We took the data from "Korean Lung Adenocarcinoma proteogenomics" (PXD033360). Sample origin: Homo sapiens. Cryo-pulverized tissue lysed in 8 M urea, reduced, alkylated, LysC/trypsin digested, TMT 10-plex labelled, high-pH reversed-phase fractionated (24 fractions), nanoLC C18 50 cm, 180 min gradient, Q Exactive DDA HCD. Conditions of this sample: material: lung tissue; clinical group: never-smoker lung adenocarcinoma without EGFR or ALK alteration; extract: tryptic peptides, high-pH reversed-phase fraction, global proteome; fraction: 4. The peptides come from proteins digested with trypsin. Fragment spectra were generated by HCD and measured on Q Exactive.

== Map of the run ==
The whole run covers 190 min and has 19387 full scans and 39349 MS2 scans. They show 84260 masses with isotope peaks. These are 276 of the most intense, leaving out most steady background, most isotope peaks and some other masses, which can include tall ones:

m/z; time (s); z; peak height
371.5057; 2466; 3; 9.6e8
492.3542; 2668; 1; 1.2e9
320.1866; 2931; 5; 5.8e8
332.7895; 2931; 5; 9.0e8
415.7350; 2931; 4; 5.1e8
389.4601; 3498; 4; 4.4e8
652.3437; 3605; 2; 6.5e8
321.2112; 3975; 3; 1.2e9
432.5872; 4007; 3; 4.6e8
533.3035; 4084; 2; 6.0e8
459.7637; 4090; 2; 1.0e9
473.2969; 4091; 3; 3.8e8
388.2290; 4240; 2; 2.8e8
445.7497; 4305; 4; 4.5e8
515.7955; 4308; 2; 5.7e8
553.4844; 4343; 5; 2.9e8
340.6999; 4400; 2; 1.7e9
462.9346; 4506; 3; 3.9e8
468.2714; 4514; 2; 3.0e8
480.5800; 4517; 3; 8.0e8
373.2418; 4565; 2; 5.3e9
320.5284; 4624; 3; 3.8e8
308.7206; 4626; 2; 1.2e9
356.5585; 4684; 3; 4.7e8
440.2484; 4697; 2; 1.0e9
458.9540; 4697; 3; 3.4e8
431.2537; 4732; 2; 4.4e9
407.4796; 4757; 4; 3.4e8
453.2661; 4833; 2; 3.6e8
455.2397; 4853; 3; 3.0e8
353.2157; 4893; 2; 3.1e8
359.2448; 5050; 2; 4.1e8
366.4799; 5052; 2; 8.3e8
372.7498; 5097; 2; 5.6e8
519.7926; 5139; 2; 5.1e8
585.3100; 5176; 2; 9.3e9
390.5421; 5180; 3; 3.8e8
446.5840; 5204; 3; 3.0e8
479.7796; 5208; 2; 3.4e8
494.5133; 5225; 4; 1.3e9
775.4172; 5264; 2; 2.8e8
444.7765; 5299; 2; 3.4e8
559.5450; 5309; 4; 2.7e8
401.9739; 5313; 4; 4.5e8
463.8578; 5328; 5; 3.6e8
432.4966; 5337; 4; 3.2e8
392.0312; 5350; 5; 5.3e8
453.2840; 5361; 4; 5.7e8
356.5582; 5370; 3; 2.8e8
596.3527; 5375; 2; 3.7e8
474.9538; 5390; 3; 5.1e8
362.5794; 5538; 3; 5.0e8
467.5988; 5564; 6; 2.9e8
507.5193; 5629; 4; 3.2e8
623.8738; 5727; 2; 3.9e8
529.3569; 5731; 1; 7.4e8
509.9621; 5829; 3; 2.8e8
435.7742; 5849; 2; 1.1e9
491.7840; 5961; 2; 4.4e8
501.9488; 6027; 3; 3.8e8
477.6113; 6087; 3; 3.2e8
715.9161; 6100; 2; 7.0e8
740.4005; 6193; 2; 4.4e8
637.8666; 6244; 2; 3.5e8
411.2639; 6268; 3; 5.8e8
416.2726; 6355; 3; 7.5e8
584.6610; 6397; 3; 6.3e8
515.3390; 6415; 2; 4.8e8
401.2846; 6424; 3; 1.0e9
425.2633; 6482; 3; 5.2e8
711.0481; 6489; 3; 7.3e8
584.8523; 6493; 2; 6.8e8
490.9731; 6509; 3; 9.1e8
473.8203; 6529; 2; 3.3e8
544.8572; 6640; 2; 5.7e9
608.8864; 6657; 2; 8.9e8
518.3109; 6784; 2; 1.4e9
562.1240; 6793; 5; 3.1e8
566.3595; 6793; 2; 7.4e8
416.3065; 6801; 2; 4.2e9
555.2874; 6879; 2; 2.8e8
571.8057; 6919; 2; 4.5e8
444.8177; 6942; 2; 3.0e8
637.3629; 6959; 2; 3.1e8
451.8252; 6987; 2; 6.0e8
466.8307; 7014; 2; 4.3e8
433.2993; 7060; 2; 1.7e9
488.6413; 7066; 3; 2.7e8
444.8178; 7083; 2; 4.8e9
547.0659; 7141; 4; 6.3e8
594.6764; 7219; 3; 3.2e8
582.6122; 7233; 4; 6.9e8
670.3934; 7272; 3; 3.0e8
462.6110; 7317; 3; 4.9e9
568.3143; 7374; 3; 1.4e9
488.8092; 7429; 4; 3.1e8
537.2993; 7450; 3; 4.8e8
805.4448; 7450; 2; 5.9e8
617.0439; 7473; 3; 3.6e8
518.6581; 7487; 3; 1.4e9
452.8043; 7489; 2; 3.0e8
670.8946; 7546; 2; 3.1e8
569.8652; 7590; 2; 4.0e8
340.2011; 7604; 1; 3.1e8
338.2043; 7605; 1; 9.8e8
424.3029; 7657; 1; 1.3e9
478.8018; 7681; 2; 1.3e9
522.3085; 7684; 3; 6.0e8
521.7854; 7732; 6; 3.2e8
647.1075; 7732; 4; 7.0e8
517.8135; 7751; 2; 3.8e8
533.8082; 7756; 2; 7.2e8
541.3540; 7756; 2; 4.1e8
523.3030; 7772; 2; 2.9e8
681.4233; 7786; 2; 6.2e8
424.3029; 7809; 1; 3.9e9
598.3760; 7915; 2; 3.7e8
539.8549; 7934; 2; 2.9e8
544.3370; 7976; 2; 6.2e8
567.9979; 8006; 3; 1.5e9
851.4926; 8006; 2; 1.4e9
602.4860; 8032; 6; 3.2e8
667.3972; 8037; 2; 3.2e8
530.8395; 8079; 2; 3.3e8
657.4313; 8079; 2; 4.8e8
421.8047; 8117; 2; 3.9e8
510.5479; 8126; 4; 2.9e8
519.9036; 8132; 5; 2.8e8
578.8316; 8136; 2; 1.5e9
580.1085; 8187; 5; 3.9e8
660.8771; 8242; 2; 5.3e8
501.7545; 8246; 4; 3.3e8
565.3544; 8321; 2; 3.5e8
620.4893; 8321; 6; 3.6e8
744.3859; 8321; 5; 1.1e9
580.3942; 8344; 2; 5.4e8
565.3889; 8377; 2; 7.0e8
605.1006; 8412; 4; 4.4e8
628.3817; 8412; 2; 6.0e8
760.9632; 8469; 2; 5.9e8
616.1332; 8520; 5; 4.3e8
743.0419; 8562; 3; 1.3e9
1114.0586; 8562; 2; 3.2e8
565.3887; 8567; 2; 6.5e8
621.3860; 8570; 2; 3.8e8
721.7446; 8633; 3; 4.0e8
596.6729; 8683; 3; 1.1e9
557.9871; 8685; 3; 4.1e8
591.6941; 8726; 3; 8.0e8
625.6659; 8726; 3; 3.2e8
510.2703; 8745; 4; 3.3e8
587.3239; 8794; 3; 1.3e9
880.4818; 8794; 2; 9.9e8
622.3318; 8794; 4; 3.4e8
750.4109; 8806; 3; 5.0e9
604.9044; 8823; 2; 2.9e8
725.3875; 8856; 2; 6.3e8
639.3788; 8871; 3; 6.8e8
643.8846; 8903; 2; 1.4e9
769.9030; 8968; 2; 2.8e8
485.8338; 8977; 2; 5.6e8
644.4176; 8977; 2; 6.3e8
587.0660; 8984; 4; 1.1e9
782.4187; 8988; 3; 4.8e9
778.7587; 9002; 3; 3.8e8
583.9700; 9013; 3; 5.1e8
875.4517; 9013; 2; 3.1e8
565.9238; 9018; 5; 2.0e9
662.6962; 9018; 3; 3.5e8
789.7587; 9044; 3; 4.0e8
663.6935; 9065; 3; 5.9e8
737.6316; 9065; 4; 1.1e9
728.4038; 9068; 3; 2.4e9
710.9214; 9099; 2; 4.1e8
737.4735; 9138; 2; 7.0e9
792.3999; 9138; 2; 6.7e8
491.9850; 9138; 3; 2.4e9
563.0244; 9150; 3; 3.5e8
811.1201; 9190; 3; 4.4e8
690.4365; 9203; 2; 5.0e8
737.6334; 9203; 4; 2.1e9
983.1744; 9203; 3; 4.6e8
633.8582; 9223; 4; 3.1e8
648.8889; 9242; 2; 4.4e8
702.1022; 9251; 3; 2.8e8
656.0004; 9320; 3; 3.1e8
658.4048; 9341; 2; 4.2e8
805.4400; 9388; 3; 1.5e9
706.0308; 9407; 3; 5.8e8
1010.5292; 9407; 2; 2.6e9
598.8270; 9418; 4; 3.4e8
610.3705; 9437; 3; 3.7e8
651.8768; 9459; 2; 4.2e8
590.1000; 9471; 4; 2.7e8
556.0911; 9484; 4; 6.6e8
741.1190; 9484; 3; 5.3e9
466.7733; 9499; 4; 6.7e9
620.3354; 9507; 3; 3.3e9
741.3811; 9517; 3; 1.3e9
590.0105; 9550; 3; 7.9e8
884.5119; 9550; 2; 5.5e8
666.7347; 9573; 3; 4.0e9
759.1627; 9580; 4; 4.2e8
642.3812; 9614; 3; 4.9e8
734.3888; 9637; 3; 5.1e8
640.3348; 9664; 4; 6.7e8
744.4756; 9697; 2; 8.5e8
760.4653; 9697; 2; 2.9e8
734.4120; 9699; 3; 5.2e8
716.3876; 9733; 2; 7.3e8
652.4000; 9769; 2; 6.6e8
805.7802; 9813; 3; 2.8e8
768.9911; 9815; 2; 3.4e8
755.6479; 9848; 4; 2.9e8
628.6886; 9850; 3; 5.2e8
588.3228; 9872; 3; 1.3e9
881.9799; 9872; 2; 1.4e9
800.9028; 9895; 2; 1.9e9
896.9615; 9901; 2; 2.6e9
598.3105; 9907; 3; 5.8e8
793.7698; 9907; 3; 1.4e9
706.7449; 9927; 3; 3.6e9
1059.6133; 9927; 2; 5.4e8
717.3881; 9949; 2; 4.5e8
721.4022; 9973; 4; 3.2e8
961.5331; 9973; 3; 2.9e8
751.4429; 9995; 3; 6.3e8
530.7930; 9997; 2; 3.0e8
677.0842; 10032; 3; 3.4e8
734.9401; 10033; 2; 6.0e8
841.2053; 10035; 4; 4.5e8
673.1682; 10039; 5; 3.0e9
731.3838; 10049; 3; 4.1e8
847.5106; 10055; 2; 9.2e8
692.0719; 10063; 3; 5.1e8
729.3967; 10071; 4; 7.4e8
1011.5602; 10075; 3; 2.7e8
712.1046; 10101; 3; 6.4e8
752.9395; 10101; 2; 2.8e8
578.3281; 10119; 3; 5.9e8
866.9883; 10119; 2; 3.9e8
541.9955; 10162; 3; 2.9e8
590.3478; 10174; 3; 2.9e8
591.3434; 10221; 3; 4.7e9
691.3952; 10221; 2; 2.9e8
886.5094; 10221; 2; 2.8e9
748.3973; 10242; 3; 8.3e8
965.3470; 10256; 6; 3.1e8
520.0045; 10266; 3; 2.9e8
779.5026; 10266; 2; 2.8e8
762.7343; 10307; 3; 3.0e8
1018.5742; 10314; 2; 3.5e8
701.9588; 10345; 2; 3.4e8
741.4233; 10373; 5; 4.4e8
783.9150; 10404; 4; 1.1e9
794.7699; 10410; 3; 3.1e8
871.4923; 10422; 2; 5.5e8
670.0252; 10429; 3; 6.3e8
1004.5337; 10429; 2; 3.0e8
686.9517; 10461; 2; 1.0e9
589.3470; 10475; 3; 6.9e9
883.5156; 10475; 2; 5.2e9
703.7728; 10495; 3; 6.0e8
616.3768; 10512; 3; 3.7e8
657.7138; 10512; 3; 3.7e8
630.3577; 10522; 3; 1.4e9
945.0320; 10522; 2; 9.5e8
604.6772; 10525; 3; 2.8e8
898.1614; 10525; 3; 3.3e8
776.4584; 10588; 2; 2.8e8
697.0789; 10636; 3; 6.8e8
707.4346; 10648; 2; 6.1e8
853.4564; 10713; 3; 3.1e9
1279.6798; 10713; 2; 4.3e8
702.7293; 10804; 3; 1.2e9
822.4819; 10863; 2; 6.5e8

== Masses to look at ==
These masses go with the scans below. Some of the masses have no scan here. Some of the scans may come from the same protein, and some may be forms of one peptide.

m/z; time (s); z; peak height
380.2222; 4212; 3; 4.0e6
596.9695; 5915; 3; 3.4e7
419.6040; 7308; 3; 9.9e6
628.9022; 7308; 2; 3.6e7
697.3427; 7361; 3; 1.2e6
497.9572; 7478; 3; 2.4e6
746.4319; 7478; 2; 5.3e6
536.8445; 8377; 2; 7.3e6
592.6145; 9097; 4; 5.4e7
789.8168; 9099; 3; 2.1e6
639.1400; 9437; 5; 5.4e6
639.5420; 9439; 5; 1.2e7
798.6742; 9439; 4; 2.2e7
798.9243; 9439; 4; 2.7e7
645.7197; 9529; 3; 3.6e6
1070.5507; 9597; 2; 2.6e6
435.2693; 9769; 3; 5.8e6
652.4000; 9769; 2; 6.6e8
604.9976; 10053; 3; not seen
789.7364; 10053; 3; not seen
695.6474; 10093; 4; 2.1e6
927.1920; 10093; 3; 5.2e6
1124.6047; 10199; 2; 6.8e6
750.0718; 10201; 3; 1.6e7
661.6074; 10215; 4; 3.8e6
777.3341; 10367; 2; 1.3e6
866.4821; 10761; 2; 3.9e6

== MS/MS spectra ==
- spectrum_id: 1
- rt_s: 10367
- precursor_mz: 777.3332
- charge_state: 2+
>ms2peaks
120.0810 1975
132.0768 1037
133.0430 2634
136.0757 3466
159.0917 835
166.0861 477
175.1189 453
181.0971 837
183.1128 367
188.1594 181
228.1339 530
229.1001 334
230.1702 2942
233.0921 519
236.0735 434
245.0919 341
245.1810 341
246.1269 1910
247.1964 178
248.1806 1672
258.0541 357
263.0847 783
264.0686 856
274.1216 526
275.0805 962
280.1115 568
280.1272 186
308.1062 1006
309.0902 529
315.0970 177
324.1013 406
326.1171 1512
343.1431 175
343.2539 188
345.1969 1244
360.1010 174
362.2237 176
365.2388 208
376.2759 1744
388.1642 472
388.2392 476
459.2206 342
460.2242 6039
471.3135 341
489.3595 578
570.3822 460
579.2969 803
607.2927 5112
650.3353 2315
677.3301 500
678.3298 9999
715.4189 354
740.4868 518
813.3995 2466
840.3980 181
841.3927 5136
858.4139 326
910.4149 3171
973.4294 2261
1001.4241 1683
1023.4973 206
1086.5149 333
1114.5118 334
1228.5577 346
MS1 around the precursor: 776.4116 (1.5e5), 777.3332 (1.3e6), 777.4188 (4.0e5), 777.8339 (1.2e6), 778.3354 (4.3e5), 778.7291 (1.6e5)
First choice: (tmt)-DDFAYC(cam)LNC(cam)F (0.99)
Labelled peaks: 120.08 F immonium; 133.04 C(cam) immonium; 136.08 Y immonium; 166.09 y1; 228.13 internal LN; 230.17 cleaved tag; 246.13 internal C(cam)L-CO; 274.12 internal C(cam)L; 275.08 internal NC(cam); 308.11 y2-H2O; 324.10 internal YC(cam); 326.12 y2; 345.20 b1; 388.16 internal C(cam)LN; 460.22 b2; 579.30 a3; 607.29 b3; 650.34 a4; 678.33 b4; 813.40 a5; 841.39 b5; 973.43 a6; 1001.42 b6; 1086.51 a7; 1114.51 b7; 1228.56 b8

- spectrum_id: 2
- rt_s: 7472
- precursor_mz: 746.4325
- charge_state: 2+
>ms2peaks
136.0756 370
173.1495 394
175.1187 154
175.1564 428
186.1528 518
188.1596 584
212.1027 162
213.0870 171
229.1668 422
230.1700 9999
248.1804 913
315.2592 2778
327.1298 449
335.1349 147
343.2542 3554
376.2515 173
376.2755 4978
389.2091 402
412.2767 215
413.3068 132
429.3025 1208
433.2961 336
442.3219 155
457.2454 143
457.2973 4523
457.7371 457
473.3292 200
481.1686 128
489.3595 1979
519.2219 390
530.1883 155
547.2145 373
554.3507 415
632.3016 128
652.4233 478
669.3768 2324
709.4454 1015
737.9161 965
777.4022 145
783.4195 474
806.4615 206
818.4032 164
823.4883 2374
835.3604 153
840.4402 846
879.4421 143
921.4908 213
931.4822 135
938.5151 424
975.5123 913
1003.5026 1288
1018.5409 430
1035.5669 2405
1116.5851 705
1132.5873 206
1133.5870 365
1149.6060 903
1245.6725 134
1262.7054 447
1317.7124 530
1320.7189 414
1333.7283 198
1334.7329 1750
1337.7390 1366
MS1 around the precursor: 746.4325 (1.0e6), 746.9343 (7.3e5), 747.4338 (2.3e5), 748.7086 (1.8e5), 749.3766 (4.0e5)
First choice: (tmt)-LNPDNGYIK(tmt) (0.99)
Labelled peaks: 136.08 Y immonium; 212.10 internal NP; 213.09 internal PD; 230.17 cleaved tag; 315.26 a1; 327.13 internal NPD; 335.13 internal NGY; 343.25 b1; 376.28 y1; 429.30 a2; 457.30 b2; 489.36 y2; 547.21 internal PDNGY; 554.35 b3; 652.42 y3; 669.38 b4; 709.45 y4; 737.92 prec-NH3^2; 783.42 b5; 806.46 y5-NH3; 823.49 y5; 840.44 b6; 921.49 y6-NH3; 938.52 y6; 975.51 a7; 1003.50 b7; 1018.54 y7-NH3; 1035.57 y7; 1116.59 b8; 1132.59 y8-NH3; 1149.61 y8

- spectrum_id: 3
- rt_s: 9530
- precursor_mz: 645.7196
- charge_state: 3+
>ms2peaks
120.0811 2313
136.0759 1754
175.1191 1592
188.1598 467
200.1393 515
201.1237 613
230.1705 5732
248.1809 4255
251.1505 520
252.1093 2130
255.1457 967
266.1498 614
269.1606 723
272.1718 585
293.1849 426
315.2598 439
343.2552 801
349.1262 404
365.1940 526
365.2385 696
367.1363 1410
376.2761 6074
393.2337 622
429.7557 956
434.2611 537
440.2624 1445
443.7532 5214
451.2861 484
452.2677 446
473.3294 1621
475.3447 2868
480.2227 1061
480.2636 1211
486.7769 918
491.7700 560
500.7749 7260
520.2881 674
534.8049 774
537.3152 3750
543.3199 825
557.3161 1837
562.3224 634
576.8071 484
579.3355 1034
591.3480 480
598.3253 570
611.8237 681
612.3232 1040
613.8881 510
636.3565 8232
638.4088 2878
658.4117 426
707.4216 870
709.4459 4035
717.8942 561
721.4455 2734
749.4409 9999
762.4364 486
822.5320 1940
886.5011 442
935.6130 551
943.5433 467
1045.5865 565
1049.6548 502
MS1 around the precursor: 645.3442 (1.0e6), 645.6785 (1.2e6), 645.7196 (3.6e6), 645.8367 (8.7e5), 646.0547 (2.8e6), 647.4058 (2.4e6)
First choice: (tmt)-YSVGIHNLLAYVK(tmt) (0.99)
Labelled peaks: 136.08 Y immonium; 230.17 cleaved tag; 251.15 internal IH; 252.11 internal HN; 365.19 internal IHN; 365.24 a1; 376.28 y1; 393.23 b1; 443.75 b6^2; 452.27 a2; 475.34 y2; 480.26 b2; 491.77 b7-H2O^2; 500.77 b7^2; 557.32 b8^2; 579.34 b3; 636.36 b4; 638.41 y3; 709.45 y4; 721.45 a5; 749.44 b5; 822.53 y5; 886.50 b6; 935.61 y6; 1049.65 y7

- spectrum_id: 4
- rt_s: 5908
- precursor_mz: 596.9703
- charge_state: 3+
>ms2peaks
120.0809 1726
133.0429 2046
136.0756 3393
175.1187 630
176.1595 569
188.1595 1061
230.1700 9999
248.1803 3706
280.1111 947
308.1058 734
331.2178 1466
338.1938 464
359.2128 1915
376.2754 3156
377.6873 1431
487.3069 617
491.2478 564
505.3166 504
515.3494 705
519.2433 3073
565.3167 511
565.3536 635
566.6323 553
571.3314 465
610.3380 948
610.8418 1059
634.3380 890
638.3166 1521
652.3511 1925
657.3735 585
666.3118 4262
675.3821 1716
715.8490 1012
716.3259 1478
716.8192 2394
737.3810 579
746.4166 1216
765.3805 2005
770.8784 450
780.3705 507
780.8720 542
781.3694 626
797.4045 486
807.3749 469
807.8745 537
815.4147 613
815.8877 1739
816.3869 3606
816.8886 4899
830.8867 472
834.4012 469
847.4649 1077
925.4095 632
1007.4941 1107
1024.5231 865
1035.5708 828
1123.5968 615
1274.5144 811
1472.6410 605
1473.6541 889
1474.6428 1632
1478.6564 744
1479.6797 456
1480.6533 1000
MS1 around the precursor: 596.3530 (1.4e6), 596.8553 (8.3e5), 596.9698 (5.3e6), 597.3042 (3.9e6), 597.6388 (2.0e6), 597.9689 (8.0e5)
First choice: (tmt)-EC(cam)FVC(cam)TAC(cam)RK(tmt) (0.99)
Labelled peaks: 120.08 F immonium; 133.04 C(cam) immonium; 230.17 cleaved tag; 331.22 a1; 338.19 y3-NH3^2; 359.21 b1; 376.28 y1; 491.25 a2; 515.35 y2-NH3; 519.24 b2; 638.32 a3; 666.31 b3; 675.38 y3-NH3; 715.85 y9^2; 737.38 a4; 746.42 y4-NH3; 765.38 b4; 847.46 y5-NH3; 925.41 b5; 1007.49 y6-NH3; 1024.52 y6; 1123.60 y7

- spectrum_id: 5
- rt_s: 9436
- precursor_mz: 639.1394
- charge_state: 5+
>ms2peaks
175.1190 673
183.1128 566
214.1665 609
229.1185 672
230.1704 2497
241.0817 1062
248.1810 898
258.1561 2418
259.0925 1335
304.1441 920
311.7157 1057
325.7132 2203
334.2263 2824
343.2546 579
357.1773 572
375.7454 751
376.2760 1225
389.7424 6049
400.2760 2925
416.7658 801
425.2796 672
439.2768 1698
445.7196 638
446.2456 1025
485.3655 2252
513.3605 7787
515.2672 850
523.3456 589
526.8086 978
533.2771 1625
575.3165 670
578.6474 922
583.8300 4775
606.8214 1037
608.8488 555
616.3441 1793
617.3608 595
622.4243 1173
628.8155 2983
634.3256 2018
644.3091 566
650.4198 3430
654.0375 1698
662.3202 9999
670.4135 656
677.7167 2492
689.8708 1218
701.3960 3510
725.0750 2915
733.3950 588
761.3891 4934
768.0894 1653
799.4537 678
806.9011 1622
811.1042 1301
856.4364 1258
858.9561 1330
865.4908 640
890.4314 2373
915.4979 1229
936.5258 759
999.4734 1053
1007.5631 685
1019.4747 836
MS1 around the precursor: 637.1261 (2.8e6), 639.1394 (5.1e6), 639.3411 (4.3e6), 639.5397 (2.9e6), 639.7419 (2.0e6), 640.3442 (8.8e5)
First choice: (tmt)-SESEVEEAAAIIAQRPDNPREFFK(tmt) (0.99)
Labelled peaks: 229.12 internal EV; 230.17 cleaved tag; 241.08 internal EE-H2O; 259.09 internal EE; 376.28 y1; 446.25 b2; 515.27 b3-H2O; 523.35 y2; 526.81 y6^2; 533.28 b3; 575.32 y7-NH3^2; 578.65 y12^3; 583.83 y7^2; 616.34 y13^3; 634.33 a4; 644.31 b4-H2O; 654.04 y14^3; 662.32 b4; 670.41 y3; 677.72 y15^3; 689.87 y9^2; 701.40 y16^3; 725.08 y17^3; 733.40 a5; 761.39 b5; 768.09 y18^3; 799.45 y4; 811.10 y19^3; 858.96 y12-NH3^2; 890.43 b6; 915.50 y13-NH3^2; 1007.56 y15-NH3^2; 1019.47 b7

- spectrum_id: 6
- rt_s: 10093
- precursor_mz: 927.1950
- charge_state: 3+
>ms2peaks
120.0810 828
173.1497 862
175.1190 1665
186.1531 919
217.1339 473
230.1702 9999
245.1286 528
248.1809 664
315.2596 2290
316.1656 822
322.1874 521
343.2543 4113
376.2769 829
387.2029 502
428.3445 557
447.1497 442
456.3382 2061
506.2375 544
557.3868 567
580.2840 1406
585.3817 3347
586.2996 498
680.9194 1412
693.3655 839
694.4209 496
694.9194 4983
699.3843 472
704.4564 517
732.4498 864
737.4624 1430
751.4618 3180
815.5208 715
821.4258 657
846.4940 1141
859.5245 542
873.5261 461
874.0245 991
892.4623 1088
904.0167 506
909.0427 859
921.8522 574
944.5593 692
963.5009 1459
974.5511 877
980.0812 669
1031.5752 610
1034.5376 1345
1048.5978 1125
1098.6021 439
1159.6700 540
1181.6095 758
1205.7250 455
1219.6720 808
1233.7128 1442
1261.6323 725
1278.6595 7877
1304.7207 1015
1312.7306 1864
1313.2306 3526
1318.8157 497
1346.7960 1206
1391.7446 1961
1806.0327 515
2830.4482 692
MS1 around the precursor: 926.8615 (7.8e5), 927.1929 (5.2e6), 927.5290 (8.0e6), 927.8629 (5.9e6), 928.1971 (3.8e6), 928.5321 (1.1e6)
First choice: (tmt)-LLEFNQGK(tmt)LPFAAAQIGNSFR (0.99)
Labelled peaks: 120.08 F immonium; 175.12 y1; 217.13 internal PF-CO; 230.17 cleaved tag; 245.13 internal PF; 315.26 a1; 316.17 internal PFA; 322.19 y2; 343.25 b1; 387.20 internal PFAA; 428.34 a2; 456.34 b2; 506.24 y4-NH3; 557.39 a3; 580.28 y5; 585.38 b3; 586.30 internal PFAAAQ; 693.37 y6; 694.92 b8^2; 704.46 a4; 732.45 b4; 751.46 b9^2; 821.43 y7; 846.49 b5; 873.53 b11^2; 892.46 y8; 909.04 b12^2; 944.56 b13^2; 963.50 y9; 974.55 b6; 980.08 b14^2; 1031.58 b7; 1034.54 y10; 1181.61 y11; 1261.63 y12-NH3; 1278.66 y12; 1391.74 y13; 1806.03 y15

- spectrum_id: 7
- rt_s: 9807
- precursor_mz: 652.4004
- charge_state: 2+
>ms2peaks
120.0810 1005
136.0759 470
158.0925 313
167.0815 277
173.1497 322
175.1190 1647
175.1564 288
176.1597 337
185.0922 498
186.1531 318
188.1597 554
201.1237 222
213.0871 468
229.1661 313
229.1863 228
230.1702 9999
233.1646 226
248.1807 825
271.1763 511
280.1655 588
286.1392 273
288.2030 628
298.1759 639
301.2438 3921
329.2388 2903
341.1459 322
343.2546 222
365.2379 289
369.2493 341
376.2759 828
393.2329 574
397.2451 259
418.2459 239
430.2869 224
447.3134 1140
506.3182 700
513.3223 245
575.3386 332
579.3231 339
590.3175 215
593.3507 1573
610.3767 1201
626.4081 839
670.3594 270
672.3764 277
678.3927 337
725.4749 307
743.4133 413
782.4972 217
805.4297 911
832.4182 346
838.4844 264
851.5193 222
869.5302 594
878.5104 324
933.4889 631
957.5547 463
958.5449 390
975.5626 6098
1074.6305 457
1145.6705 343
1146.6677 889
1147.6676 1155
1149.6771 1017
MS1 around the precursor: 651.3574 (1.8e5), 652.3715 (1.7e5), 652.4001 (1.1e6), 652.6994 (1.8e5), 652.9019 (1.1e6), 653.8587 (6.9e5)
First choice: (tmt)-VPSLVGSFIR (0.99)
Labelled peaks: 120.08 F immonium; 158.09 y1-NH3; 167.08 internal PS-H2O; 175.12 y1; 185.09 internal PS; 201.12 internal SL; 230.17 cleaved tag; 271.18 y2-NH3; 280.17 internal PSL-H2O; 288.20 y2; 298.18 internal PSL; 301.24 a1; 329.24 b1; 397.25 internal PSLV; 418.25 y3-NH3; 513.32 b3; 579.32 y5; 626.41 b4; 678.39 y6; 725.47 b5; 782.50 b6; 851.52 b7-H2O; 869.53 b7; 878.51 y8; 957.55 y9-H2O; 958.54 y9-NH3; 975.56 y9

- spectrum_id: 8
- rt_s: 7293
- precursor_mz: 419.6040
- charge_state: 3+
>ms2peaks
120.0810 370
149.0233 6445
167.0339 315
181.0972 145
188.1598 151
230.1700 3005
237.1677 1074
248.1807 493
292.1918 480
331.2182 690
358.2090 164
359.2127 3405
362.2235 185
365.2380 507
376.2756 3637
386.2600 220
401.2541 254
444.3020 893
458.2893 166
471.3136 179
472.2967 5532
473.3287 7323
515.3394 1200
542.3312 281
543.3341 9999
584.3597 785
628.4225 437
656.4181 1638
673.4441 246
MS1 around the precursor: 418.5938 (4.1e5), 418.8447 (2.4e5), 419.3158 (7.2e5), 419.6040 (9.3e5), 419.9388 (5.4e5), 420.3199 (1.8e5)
First choice: (tmt)-ELALQPK(tmt) (0.99)
Labelled peaks: 230.17 cleaved tag; 237.17 y2^2; 331.22 a1; 359.21 b1; 376.28 y1; 444.30 a2; 472.30 b2; 473.33 y2; 515.34 a3; 543.33 b3; 584.36 y3-NH3; 628.42 a4; 656.42 b4

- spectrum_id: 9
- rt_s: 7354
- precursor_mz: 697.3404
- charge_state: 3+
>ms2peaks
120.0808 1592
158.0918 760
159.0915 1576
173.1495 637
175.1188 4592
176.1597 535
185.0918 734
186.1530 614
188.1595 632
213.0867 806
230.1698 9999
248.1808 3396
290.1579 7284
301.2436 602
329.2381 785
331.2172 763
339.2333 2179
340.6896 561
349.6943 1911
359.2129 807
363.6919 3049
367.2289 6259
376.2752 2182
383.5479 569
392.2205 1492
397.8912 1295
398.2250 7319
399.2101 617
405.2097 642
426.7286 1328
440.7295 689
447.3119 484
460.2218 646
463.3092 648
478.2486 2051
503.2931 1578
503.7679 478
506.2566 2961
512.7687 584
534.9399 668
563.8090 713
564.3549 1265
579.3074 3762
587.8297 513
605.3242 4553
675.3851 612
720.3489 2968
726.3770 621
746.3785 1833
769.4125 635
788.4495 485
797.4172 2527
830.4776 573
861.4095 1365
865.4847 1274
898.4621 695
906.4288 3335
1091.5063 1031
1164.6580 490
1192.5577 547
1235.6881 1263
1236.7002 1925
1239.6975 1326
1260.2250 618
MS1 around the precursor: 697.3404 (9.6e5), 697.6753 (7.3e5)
First choice: (tmt)-HPDFATTGQWDVTTER (0.99)
Labelled peaks: 120.08 F immonium; 158.09 y1-NH3; 159.09 W immonium; 175.12 y1; 185.09 internal PD-CO; 213.09 internal PD; 230.17 cleaved tag; 290.16 b3^2; 339.23 a1; 363.69 b4^2; 367.23 b1; 399.21 b5^2; 405.21 y3; 440.73 b6-H2O^2; 506.26 y4; 579.31 b3; 605.32 y5; 720.35 y6; 726.38 b4; 797.42 b5; 898.46 b6; 906.43 y7; 1091.51 y9; 1192.56 y10

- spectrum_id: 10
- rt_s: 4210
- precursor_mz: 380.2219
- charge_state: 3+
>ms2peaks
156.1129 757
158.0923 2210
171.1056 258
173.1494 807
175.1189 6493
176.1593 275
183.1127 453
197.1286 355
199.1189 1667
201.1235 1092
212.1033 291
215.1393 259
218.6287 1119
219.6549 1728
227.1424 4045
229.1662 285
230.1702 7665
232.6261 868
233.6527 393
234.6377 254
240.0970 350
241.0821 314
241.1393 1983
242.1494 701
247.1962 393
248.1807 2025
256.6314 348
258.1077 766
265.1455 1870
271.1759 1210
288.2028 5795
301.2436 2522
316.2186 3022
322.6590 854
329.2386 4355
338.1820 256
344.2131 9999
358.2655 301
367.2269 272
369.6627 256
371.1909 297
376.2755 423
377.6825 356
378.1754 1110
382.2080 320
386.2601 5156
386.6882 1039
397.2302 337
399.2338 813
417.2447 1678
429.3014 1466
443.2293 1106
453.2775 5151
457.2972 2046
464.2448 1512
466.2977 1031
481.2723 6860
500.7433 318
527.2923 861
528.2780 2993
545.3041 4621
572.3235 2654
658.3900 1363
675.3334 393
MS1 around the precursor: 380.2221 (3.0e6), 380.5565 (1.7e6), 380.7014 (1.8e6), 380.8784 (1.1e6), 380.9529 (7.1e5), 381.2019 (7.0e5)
First choice: (tmt)-NHLQEIR (0.99)
Labelled peaks: 158.09 y1-NH3; 175.12 y1; 230.17 cleaved tag; 232.63 b2-NH3^2; 240.10 internal QE-H2O; 241.14 b2^2; 242.15 internal LQ; 258.11 internal QE; 271.18 y2-NH3; 288.20 y2; 316.22 a1; 344.21 b1; 371.19 internal LQE; 399.23 y3-H2O; 417.24 y3; 453.28 a2; 464.24 b2-NH3; 481.27 b2; 527.29 y4-H2O; 528.28 y4-NH3; 545.30 y4; 658.39 y5

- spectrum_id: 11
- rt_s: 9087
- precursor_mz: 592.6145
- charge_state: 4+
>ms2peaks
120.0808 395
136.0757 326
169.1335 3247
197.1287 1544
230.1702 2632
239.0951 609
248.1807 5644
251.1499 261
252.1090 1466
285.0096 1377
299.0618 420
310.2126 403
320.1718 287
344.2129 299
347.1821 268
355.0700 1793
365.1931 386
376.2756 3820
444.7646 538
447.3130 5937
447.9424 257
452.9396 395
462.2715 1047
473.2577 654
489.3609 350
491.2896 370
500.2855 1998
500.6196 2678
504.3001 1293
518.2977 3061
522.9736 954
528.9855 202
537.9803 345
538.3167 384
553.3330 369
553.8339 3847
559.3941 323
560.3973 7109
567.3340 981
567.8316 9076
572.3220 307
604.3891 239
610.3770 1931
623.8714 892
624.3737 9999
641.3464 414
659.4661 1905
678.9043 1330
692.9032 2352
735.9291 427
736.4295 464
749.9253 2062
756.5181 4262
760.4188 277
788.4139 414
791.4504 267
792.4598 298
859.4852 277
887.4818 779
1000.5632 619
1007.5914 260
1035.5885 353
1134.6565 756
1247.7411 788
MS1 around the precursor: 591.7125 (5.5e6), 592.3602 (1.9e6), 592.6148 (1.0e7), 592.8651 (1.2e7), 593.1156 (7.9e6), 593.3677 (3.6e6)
First choice: (tmt)-K(tmt)GSFEIGATVYPVAIK(tmt) (0.85); other (0.15)
Labelled peaks: 120.08 F immonium; 136.08 Y immonium; 230.17 cleaved tag; 376.28 y1; 489.36 y2; 504.30 b5^2; 560.40 y3; 659.47 y4; 756.52 y5; 1007.59 b5

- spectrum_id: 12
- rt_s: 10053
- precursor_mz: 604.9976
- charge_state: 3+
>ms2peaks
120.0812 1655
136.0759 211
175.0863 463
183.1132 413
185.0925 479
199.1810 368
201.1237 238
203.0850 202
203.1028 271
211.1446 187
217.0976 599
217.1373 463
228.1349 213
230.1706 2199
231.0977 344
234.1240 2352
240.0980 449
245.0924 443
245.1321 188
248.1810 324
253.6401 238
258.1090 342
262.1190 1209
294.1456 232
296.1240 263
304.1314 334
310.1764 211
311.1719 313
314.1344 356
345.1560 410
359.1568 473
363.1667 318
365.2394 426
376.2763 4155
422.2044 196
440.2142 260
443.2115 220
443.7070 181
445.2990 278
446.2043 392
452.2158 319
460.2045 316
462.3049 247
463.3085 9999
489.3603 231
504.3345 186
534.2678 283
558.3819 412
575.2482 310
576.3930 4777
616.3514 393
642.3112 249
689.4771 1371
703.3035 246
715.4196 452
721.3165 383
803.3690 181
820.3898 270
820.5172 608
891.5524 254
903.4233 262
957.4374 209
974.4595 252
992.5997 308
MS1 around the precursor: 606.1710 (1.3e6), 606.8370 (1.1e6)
First choice: unassigned

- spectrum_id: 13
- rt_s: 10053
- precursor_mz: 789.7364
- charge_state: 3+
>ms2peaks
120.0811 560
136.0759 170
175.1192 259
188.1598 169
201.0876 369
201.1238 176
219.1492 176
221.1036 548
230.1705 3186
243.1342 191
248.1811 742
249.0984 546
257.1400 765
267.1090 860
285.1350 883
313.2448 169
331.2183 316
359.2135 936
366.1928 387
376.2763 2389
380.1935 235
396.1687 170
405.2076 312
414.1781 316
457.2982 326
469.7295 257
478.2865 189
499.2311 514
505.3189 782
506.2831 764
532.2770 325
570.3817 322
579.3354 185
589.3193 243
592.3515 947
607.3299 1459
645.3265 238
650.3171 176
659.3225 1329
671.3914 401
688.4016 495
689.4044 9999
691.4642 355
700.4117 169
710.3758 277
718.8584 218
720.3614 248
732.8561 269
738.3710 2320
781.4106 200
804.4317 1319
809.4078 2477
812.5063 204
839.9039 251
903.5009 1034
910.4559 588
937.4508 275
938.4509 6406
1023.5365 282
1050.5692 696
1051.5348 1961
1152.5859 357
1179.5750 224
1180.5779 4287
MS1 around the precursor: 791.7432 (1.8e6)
First choice: (tmt)-EFTMAEIEHFVDPSEK(tmt) (0.99)
Labelled peaks: 120.08 F immonium; 201.09 internal AE; 230.17 cleaved tag; 243.13 internal EI; 249.10 internal EH-H2O; 257.14 internal HF-CO; 267.11 internal EH; 285.14 internal HF; 331.22 a1; 359.21 b1; 376.28 y1; 380.19 internal IEH; 396.17 internal EHF-H2O; 414.18 internal EHF; 478.29 a2; 499.23 internal HFVD; 505.32 y2; 506.28 b2; 579.34 a3; 589.32 b3-H2O; 592.35 y3; 607.33 b3; 650.32 b9-H2O^2; 659.32 b9^2; 671.39 y4-H2O; 689.40 y4; 710.38 a4; 720.36 b4-H2O; 732.86 b10^2; 738.37 b4; 781.41 a5; 804.43 y5; 809.41 b5; 839.90 b12^2; 903.50 y6; 910.46 a6; 938.45 b6; 1023.54 a7; 1050.57 y7; 1051.53 b7; 1152.59 a8; 1180.58 b8

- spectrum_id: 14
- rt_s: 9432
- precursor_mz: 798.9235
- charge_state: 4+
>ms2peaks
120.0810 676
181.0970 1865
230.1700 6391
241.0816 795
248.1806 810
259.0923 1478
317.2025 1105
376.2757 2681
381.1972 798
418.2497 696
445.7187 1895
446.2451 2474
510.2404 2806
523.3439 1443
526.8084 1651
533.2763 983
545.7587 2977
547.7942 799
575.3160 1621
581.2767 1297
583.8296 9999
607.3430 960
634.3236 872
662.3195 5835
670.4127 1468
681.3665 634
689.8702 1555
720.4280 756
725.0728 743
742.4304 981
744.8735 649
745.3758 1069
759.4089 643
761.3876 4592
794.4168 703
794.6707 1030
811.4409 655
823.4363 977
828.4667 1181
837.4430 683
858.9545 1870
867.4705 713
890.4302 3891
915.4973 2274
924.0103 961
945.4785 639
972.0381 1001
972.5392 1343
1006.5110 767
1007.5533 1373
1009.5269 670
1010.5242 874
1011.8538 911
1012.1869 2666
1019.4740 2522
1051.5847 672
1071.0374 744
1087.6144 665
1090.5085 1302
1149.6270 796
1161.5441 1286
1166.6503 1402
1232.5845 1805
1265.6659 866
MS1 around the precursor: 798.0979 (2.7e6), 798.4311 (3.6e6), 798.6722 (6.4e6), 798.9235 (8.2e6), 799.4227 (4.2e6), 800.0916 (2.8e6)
First choice: (tmt)-SESEVEEAAAIIAQRPDNPREFFK(tmt) with an M+1 precursor (0.99)
Labelled peaks: 120.08 F immonium; 230.17 cleaved tag; 241.08 internal EE-H2O; 259.09 internal EE; 317.20 b1; 376.28 y1; 418.25 a2; 446.25 b2; 523.34 y2; 526.81 y6^2; 533.28 b3; 575.32 y7-NH3^2; 583.83 y7^2; 634.32 a4; 662.32 b4; 670.41 y3; 689.87 y9^2; 725.07 y17^3; 759.41 y10-NH3^2; 761.39 b5; 794.42 prec-NH3^4; 794.67 prec-NH3^4 iso1; 823.44 y11-NH3^2; 858.95 y12-NH3^2; 867.47 y12^2; 890.43 b6; 915.50 y13-NH3^2; 924.01 y13^2; 972.04 y14-NH3^2; 972.54 y14-NH3^2 iso1; 1007.55 y15-NH3^2; 1019.47 b7; 1051.58 y16^2; 1090.51 b8; 1149.63 y7-NH3; 1161.54 b9; 1166.65 y7; 1232.58 b10

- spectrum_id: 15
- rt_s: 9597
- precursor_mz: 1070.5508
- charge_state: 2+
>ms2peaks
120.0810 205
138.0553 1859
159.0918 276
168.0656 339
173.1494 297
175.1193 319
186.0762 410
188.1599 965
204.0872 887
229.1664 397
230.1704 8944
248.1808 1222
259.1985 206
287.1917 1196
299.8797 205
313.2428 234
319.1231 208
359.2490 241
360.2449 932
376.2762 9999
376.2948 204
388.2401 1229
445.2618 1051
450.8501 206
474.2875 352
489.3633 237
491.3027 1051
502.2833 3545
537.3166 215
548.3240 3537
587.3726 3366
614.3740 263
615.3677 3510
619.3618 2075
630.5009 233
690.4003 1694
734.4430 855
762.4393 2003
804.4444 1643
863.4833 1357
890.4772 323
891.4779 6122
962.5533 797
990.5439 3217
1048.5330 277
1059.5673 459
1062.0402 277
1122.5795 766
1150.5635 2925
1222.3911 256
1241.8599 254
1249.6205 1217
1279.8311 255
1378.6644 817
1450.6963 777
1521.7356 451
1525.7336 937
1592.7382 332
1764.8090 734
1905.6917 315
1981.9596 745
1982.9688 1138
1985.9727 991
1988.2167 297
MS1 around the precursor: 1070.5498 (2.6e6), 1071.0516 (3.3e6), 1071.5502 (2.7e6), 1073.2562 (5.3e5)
First choice: (tmt)-GTGGIFEVC(cam)WNAAGDK(tmt) (0.99)
Labelled peaks: 120.08 F immonium; 159.09 W immonium; 230.17 cleaved tag; 259.20 a1; 287.19 b1; 359.25 y1-NH3; 360.24 a2; 376.28 y1; 388.24 b2; 445.26 b3; 474.29 a4; 491.30 y2; 502.28 b4; 548.32 y3; 587.37 a5; 615.37 b5; 619.36 y4; 690.40 y5; 734.44 a6; 762.44 b6; 804.44 y6; 863.48 a7; 891.48 b7; 962.55 a8; 990.54 b8; 1062.04 prec-NH3^2; 1249.62 y9; 1378.66 y10; 1450.70 b11; 1521.74 b12; 1525.73 y11; 1764.81 b15

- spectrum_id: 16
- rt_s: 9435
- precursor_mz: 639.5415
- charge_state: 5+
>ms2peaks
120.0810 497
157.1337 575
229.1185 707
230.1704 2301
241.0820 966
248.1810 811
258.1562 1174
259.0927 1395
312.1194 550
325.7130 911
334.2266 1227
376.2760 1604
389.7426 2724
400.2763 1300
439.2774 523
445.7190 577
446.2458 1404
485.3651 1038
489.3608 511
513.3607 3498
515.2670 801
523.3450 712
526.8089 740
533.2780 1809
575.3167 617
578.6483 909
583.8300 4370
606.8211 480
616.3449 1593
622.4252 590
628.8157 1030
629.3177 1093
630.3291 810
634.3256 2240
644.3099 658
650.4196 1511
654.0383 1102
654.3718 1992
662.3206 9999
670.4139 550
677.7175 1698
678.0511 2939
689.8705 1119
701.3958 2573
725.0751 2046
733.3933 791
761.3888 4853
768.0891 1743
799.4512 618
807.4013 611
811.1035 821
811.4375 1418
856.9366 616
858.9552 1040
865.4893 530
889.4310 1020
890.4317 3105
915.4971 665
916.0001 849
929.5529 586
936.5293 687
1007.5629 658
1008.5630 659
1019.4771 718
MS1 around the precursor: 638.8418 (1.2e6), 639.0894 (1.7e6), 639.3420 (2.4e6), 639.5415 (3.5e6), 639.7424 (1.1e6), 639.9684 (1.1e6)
First choice: (tmt)-SESEVEEAAAIIAQRPDNPREFFK(tmt) with an M+2 precursor (0.98)
Labelled peaks: 120.08 F immonium; 229.12 internal EV; 230.17 cleaved tag; 241.08 internal EE-H2O; 259.09 internal EE; 376.28 y1; 446.25 b2; 515.27 b3-H2O; 523.35 y2; 526.81 y6^2; 533.28 b3; 575.32 y7-NH3^2; 578.65 y12^3; 583.83 y7^2; 616.34 y13^3; 634.33 a4; 644.31 b4-H2O; 654.04 y14^3; 654.37 y14^3 iso1; 662.32 b4; 670.41 y3; 677.72 y15^3; 678.05 y15^3 iso1; 689.87 y9^2; 701.40 y16^3; 725.08 y17^3; 733.39 a5; 761.39 b5; 768.09 y18^3; 799.45 y4; 811.10 y19^3; 811.44 y19^3 iso1; 858.96 y12-NH3^2; 890.43 b6; 915.50 y13-NH3^2; 916.00 y13-NH3^2 iso1; 1007.56 y15-NH3^2; 1019.48 b7

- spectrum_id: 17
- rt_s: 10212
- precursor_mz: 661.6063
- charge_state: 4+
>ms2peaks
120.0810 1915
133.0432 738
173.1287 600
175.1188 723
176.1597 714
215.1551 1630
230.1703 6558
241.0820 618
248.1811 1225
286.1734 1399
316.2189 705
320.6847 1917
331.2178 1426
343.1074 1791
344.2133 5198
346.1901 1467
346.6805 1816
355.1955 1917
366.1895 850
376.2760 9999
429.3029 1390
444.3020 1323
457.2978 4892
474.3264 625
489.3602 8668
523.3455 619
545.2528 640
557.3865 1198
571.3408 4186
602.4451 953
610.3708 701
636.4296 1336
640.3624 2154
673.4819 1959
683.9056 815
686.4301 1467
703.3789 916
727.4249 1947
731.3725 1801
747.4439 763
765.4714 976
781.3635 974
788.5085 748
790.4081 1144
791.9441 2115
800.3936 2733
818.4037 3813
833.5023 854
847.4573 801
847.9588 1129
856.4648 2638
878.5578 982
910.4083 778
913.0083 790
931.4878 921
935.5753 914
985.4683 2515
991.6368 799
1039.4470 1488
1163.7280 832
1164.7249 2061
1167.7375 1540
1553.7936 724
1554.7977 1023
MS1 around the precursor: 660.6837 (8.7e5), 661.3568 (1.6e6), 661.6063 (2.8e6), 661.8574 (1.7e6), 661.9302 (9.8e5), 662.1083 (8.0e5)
First choice: (tmt)-NINC(cam)SIEESFQRFDAILK(tmt) with an M+1 precursor (0.99)
Labelled peaks: 120.08 F immonium; 133.04 C(cam) immonium; 230.17 cleaved tag; 316.22 a1; 344.21 b1; 376.28 y1; 429.30 a2; 457.30 b2; 489.36 y2; 571.34 b3; 602.45 y3; 610.37 y8^2; 673.48 y4; 683.91 y9^2; 703.38 a4; 727.42 y10^2; 731.37 b4; 788.51 y5; 790.41 a5; 791.94 y11^2; 800.39 b5-H2O; 818.40 b5; 847.46 y12-H2O^2; 847.96 y12-NH3^2; 856.46 y12^2; 913.01 y13^2; 931.49 b6; 935.58 y6; 985.47 b14^2

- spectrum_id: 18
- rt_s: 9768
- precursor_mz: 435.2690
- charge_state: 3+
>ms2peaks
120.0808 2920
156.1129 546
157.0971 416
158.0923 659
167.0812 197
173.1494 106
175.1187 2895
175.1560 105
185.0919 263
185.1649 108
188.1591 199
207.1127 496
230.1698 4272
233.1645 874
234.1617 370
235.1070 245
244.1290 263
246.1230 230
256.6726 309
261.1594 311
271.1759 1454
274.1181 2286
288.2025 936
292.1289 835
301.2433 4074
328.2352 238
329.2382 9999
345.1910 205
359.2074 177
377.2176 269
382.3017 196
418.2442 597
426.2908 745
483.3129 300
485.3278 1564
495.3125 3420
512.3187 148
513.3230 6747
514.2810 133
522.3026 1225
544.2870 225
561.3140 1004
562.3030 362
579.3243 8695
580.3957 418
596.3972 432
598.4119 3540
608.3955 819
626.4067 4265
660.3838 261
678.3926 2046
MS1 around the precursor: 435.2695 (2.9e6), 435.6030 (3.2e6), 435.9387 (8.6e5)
Same neutral mass as scan 7, at another charge. Recurring here: that scan's b1, b3, b4, y1, y2, y5 and y6.
First choice: (tmt)-VPSLVGSFIR (0.99)
Labelled peaks: 120.08 F immonium; 157.10 internal VG; 158.09 y1-NH3; 167.08 internal PS-H2O; 175.12 y1; 185.09 internal PS; 207.11 internal SF-CO; 230.17 cleaved tag; 233.16 internal FI-CO; 235.11 internal SF; 244.13 internal VGS; 261.16 internal FI; 271.18 y2-NH3; 274.12 internal GSF-H2O; 288.20 y2; 292.13 internal GSF; 301.24 a1; 329.24 b1; 418.24 y3-NH3; 426.29 b2; 485.33 a3; 495.31 b3-H2O; 513.32 b3; 522.30 y4; 561.31 y5-H2O; 562.30 y5-NH3; 579.32 y5; 598.41 a4; 608.40 b4-H2O; 626.41 b4; 660.38 y6-H2O; 678.39 y6

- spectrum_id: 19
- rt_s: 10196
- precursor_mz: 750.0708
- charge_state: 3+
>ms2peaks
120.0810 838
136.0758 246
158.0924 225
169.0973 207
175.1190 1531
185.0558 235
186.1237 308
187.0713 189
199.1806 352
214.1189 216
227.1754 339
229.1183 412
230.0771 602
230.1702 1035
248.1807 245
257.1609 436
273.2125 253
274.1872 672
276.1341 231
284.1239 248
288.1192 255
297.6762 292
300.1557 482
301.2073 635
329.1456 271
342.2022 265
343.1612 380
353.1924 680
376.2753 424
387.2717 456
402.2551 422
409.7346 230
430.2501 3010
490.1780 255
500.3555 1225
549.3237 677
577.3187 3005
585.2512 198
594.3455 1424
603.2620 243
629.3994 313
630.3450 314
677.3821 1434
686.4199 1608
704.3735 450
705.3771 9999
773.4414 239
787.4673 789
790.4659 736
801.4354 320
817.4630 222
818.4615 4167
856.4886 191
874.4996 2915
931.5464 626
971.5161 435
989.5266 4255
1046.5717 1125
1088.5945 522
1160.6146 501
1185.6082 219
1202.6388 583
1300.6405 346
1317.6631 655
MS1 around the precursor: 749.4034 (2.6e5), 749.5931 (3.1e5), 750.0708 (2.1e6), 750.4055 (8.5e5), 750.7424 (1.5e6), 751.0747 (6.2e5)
First choice: (tmt)-AEFQILDNVDSTGELIVR (0.99)
Labelled peaks: 120.08 F immonium; 158.09 y1-NH3; 175.12 y1; 186.12 internal NV-CO; 187.07 internal GE; 199.18 internal IL-CO; 214.12 internal NV; 227.18 internal IL; 229.12 internal LD; 230.08 internal DN; 230.17 cleaved tag; 257.16 y2-NH3; 273.21 a1; 274.19 y2; 276.13 internal FQ; 288.12 internal TGE; 300.16 internal GEL; 301.21 b1; 329.15 internal DNV; 342.20 internal ILD; 343.16 internal LDN; 387.27 y3; 402.26 a2; 430.25 b2; 500.36 y4; 549.32 a3; 577.32 b3; 629.40 y5; 677.38 a4; 686.42 y6; 705.38 b4; 787.47 y7; 790.47 a5; 801.44 b5-NH3; 818.46 b5; 856.49 y8-H2O; 874.50 y8; 931.55 b6; 971.52 y9-H2O; 989.53 y9; 1046.57 b7; 1088.59 y10; 1160.61 b8; 1185.61 y11-NH3; 1202.64 y11; 1300.64 y12-NH3; 1317.66 y12

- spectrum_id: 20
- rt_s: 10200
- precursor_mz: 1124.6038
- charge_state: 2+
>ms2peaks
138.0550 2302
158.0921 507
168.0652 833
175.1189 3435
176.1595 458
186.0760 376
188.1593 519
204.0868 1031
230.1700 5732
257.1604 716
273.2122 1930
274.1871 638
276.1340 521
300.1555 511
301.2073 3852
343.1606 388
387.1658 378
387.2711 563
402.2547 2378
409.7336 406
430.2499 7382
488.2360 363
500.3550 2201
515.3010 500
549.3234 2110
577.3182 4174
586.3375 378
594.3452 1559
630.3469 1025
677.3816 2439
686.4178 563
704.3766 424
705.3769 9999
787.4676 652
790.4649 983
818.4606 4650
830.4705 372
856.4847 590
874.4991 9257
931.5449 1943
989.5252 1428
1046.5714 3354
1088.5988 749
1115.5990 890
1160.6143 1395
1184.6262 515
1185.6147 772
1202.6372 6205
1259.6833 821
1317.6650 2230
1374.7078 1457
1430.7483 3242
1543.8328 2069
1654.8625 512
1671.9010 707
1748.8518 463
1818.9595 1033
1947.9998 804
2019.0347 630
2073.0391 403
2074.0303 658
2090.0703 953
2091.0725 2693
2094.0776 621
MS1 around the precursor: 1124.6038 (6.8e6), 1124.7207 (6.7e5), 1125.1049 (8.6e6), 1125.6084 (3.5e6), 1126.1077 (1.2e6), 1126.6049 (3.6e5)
The same neutral mass as scan 19, at another charge and at about the same time. Shared peaks include scan 19's y4, y6, y7, y8, y9, y10, y11 and y12.
First choice: (tmt)-AEFQILDNVDSTGELIVR (0.99)
Labelled peaks: 158.09 y1-NH3; 175.12 y1; 230.17 cleaved tag; 257.16 y2-NH3; 273.21 a1; 274.19 y2; 276.13 internal FQ; 300.16 internal GEL; 301.21 b1; 343.16 internal LDN; 387.27 y3; 402.25 a2; 430.25 b2; 500.36 y4; 549.32 a3; 577.32 b3; 677.38 a4; 686.42 y6; 705.38 b4; 787.47 y7; 790.46 a5; 818.46 b5; 856.48 y8-H2O; 874.50 y8; 931.54 b6; 989.53 y9; 1046.57 b7; 1088.60 y10; 1115.60 prec-H2O^2; 1160.61 b8; 1184.63 y11-H2O; 1185.61 y11-NH3; 1202.64 y11; 1259.68 b9; 1317.67 y12; 1374.71 b10; 1430.75 y13; 1543.83 y14; 1654.86 y15-NH3; 1671.90 y15; 1748.85 b14; 1818.96 y16; 1948.00 y17

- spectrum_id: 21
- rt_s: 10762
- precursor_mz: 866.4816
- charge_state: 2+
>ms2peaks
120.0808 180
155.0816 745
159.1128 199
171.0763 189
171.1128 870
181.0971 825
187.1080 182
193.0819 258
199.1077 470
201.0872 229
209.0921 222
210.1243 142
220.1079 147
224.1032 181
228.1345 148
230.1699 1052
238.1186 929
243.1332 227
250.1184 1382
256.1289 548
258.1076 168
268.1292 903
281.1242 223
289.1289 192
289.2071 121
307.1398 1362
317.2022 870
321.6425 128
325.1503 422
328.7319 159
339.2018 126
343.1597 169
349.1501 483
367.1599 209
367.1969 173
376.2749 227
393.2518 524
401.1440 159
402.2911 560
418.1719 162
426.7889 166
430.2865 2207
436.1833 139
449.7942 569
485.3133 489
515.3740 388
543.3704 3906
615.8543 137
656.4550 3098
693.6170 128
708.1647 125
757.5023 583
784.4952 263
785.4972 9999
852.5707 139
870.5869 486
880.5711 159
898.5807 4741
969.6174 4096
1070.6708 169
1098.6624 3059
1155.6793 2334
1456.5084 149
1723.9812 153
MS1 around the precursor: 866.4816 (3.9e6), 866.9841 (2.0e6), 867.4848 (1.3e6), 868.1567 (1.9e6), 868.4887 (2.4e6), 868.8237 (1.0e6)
First choice: (tmt)-SILLELAEGPTSVSS (0.99)
Labelled peaks: 155.08 internal GP; 159.11 internal SV-CO; 171.11 internal PT-CO; 181.10 internal PT-H2O; 187.11 internal SV; 193.08 y2; 199.11 internal PT; 201.09 internal AE; 230.17 cleaved tag; 238.12 internal GPT-H2O; 243.13 internal LE; 256.13 internal GPT; 258.11 internal AEG; 289.21 a1; 317.20 b1; 343.16 internal GPTS; 402.29 a2; 430.29 b2; 515.37 a3; 543.37 b3; 656.46 b4; 757.50 a5; 785.50 b5; 870.59 a6; 880.57 b6-H2O; 898.58 b6; 969.62 b7; 1070.67 a8; 1098.66 b8; 1155.68 b9

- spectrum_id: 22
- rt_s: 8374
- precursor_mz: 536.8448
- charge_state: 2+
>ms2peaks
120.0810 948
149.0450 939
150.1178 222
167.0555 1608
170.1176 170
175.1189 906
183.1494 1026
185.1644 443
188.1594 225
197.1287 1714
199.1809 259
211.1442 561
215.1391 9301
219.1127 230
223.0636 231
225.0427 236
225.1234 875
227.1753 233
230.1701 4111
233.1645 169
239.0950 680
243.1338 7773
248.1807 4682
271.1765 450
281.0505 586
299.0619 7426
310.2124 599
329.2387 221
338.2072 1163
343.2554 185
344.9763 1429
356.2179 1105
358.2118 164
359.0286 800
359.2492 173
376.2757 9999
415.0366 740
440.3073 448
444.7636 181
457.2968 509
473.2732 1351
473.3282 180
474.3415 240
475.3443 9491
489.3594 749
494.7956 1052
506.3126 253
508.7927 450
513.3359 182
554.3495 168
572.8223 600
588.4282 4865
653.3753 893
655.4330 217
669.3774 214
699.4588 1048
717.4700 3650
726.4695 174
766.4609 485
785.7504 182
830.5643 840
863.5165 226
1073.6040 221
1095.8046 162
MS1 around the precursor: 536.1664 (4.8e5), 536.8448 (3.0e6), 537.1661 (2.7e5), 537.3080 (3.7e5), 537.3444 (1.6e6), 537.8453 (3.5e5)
First choice: ELLEIVK(tmt) (0.98)
Labelled peaks: 199.18 internal LL-CO; 215.14 a2; 225.12 b2-H2O; 227.18 internal LL; 230.17 cleaved tag; 243.13 b2; 338.21 b3-H2O; 356.22 b3; 359.25 y1-NH3; 376.28 y1; 475.34 y2; 588.43 y3; 699.46 y4-H2O; 717.47 y4

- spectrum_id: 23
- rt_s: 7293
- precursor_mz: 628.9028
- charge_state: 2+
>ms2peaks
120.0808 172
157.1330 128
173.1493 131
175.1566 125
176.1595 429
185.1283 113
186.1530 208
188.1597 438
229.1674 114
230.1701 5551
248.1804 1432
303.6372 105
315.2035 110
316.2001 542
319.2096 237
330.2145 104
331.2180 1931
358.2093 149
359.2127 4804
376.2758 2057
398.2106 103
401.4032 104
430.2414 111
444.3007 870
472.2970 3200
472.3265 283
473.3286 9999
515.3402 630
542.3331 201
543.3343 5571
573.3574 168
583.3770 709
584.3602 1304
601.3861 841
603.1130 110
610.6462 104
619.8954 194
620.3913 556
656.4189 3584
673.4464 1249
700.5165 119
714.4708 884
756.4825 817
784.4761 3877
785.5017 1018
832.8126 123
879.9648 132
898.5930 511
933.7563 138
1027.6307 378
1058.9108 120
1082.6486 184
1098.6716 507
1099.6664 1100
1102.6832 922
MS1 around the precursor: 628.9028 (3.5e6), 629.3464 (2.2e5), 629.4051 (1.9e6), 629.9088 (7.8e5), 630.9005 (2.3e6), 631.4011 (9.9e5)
The same neutral mass as scan 8, in a different charge state and at about the same time. Recurring here: that scan's b1, b2, b3, b4, y1 and y2.
First choice: (tmt)-ELALQPK(tmt) (0.99)
Labelled peaks: 157.13 internal LA-CO; 185.13 internal LA; 230.17 cleaved tag; 331.22 a1; 359.21 b1; 376.28 y1; 444.30 a2; 472.30 b2; 473.33 y2; 515.34 a3; 543.33 b3; 583.38 y3-H2O; 584.36 y3-NH3; 601.39 y3; 619.90 prec-H2O^2; 620.39 prec-NH3^2; 656.42 b4; 714.47 y4; 756.48 a5; 784.48 b5; 785.50 y5; 898.59 y6

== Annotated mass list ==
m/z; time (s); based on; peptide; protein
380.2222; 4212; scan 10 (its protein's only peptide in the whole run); (tmt)-NHLQEIR; DAPK1 (rests on one peptide)
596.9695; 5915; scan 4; (tmt)-EC(cam)FVC(cam)TAC(cam)RK(tmt); FHL2
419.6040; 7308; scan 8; (tmt)-ELALQPK(tmt); GARS1
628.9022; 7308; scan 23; (tmt)-ELALQPK(tmt); GARS1
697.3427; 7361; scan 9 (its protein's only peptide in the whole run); (tmt)-HPDFATTGQWDVTTER; FMO3 (rests on one peptide)
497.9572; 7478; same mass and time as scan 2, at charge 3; (tmt)-LNPDNGYIK(tmt); IFIT1
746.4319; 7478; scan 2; (tmt)-LNPDNGYIK(tmt); IFIT1
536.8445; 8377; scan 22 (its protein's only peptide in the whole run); ELLEIVK(tmt); MAT2A (rests on one peptide)
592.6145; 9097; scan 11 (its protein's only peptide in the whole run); (tmt)-K(tmt)GSFEIGATVYPVAIK(tmt); GPAT4 (rests on one peptide)
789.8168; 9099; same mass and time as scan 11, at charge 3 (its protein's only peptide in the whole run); (tmt)-K(tmt)GSFEIGATVYPVAIK(tmt); GPAT4 (rests on one peptide)
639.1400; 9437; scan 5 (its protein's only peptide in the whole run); (tmt)-SESEVEEAAAIIAQRPDNPREFFK(tmt); DBN1 (rests on one peptide)
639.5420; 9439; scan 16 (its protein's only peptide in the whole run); (tmt)-SESEVEEAAAIIAQRPDNPREFFK(tmt) with an M+2 precursor; DBN1 (rests on one peptide)
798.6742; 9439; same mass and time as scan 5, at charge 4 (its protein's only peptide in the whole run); (tmt)-SESEVEEAAAIIAQRPDNPREFFK(tmt); DBN1 (rests on one peptide)
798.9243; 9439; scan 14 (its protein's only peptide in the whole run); (tmt)-SESEVEEAAAIIAQRPDNPREFFK(tmt) with an M+1 precursor; DBN1 (rests on one peptide)
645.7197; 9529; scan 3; (tmt)-YSVGIHNLLAYVK(tmt); IFIT1
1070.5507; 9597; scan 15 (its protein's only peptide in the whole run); (tmt)-GTGGIFEVC(cam)WNAAGDK(tmt); TBL1XR1 (rests on one peptide)
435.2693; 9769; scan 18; (tmt)-VPSLVGSFIR; GSTO1
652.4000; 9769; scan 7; (tmt)-VPSLVGSFIR; GSTO1
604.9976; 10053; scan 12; unknown; -
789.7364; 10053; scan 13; (tmt)-EFTMAEIEHFVDPSEK(tmt); GARS1
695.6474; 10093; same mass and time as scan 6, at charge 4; (tmt)-LLEFNQGK(tmt)LPFAAAQIGNSFR; GARS1
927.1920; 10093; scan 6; (tmt)-LLEFNQGK(tmt)LPFAAAQIGNSFR; GARS1
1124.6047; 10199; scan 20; (tmt)-AEFQILDNVDSTGELIVR; GSDMB
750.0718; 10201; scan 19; (tmt)-AEFQILDNVDSTGELIVR; GSDMB
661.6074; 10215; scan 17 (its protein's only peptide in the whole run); (tmt)-NINC(cam)SIEESFQRFDAILK(tmt) with an M+1 precursor; HMGCL (rests on one peptide)
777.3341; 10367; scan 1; (tmt)-DDFAYC(cam)LNC(cam)F; FHL2
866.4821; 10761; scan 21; (tmt)-SILLELAEGPTSVSS; GSDMB

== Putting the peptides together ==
- Scans 1 and 4: 2 peptides of Four and a half LIM domains protein 2 (FHL2, Q14192). These scans cover residues 184-193 and 204-213 of its 279 residues.
- Scans 2 and 3: 2 peptides of Antiviral innate immune response effector IFIT1 (IFIT1, P09914). These scans cover residues 50-62 and 212-220 of its 478 residues.
- Scans 6, 8, 13 and 23: 3 peptides of Glycine--tRNA ligase (GARS1, P41250). These scans cover residues 109-115, 311-331 and 345-360 of its 739 residues.
- Scans 19, 20 and 21: 2 peptides of Gasdermin-B (GSDMB, Q8TAX9). These scans cover residues 82-99 and 402-416 of its 416 residues.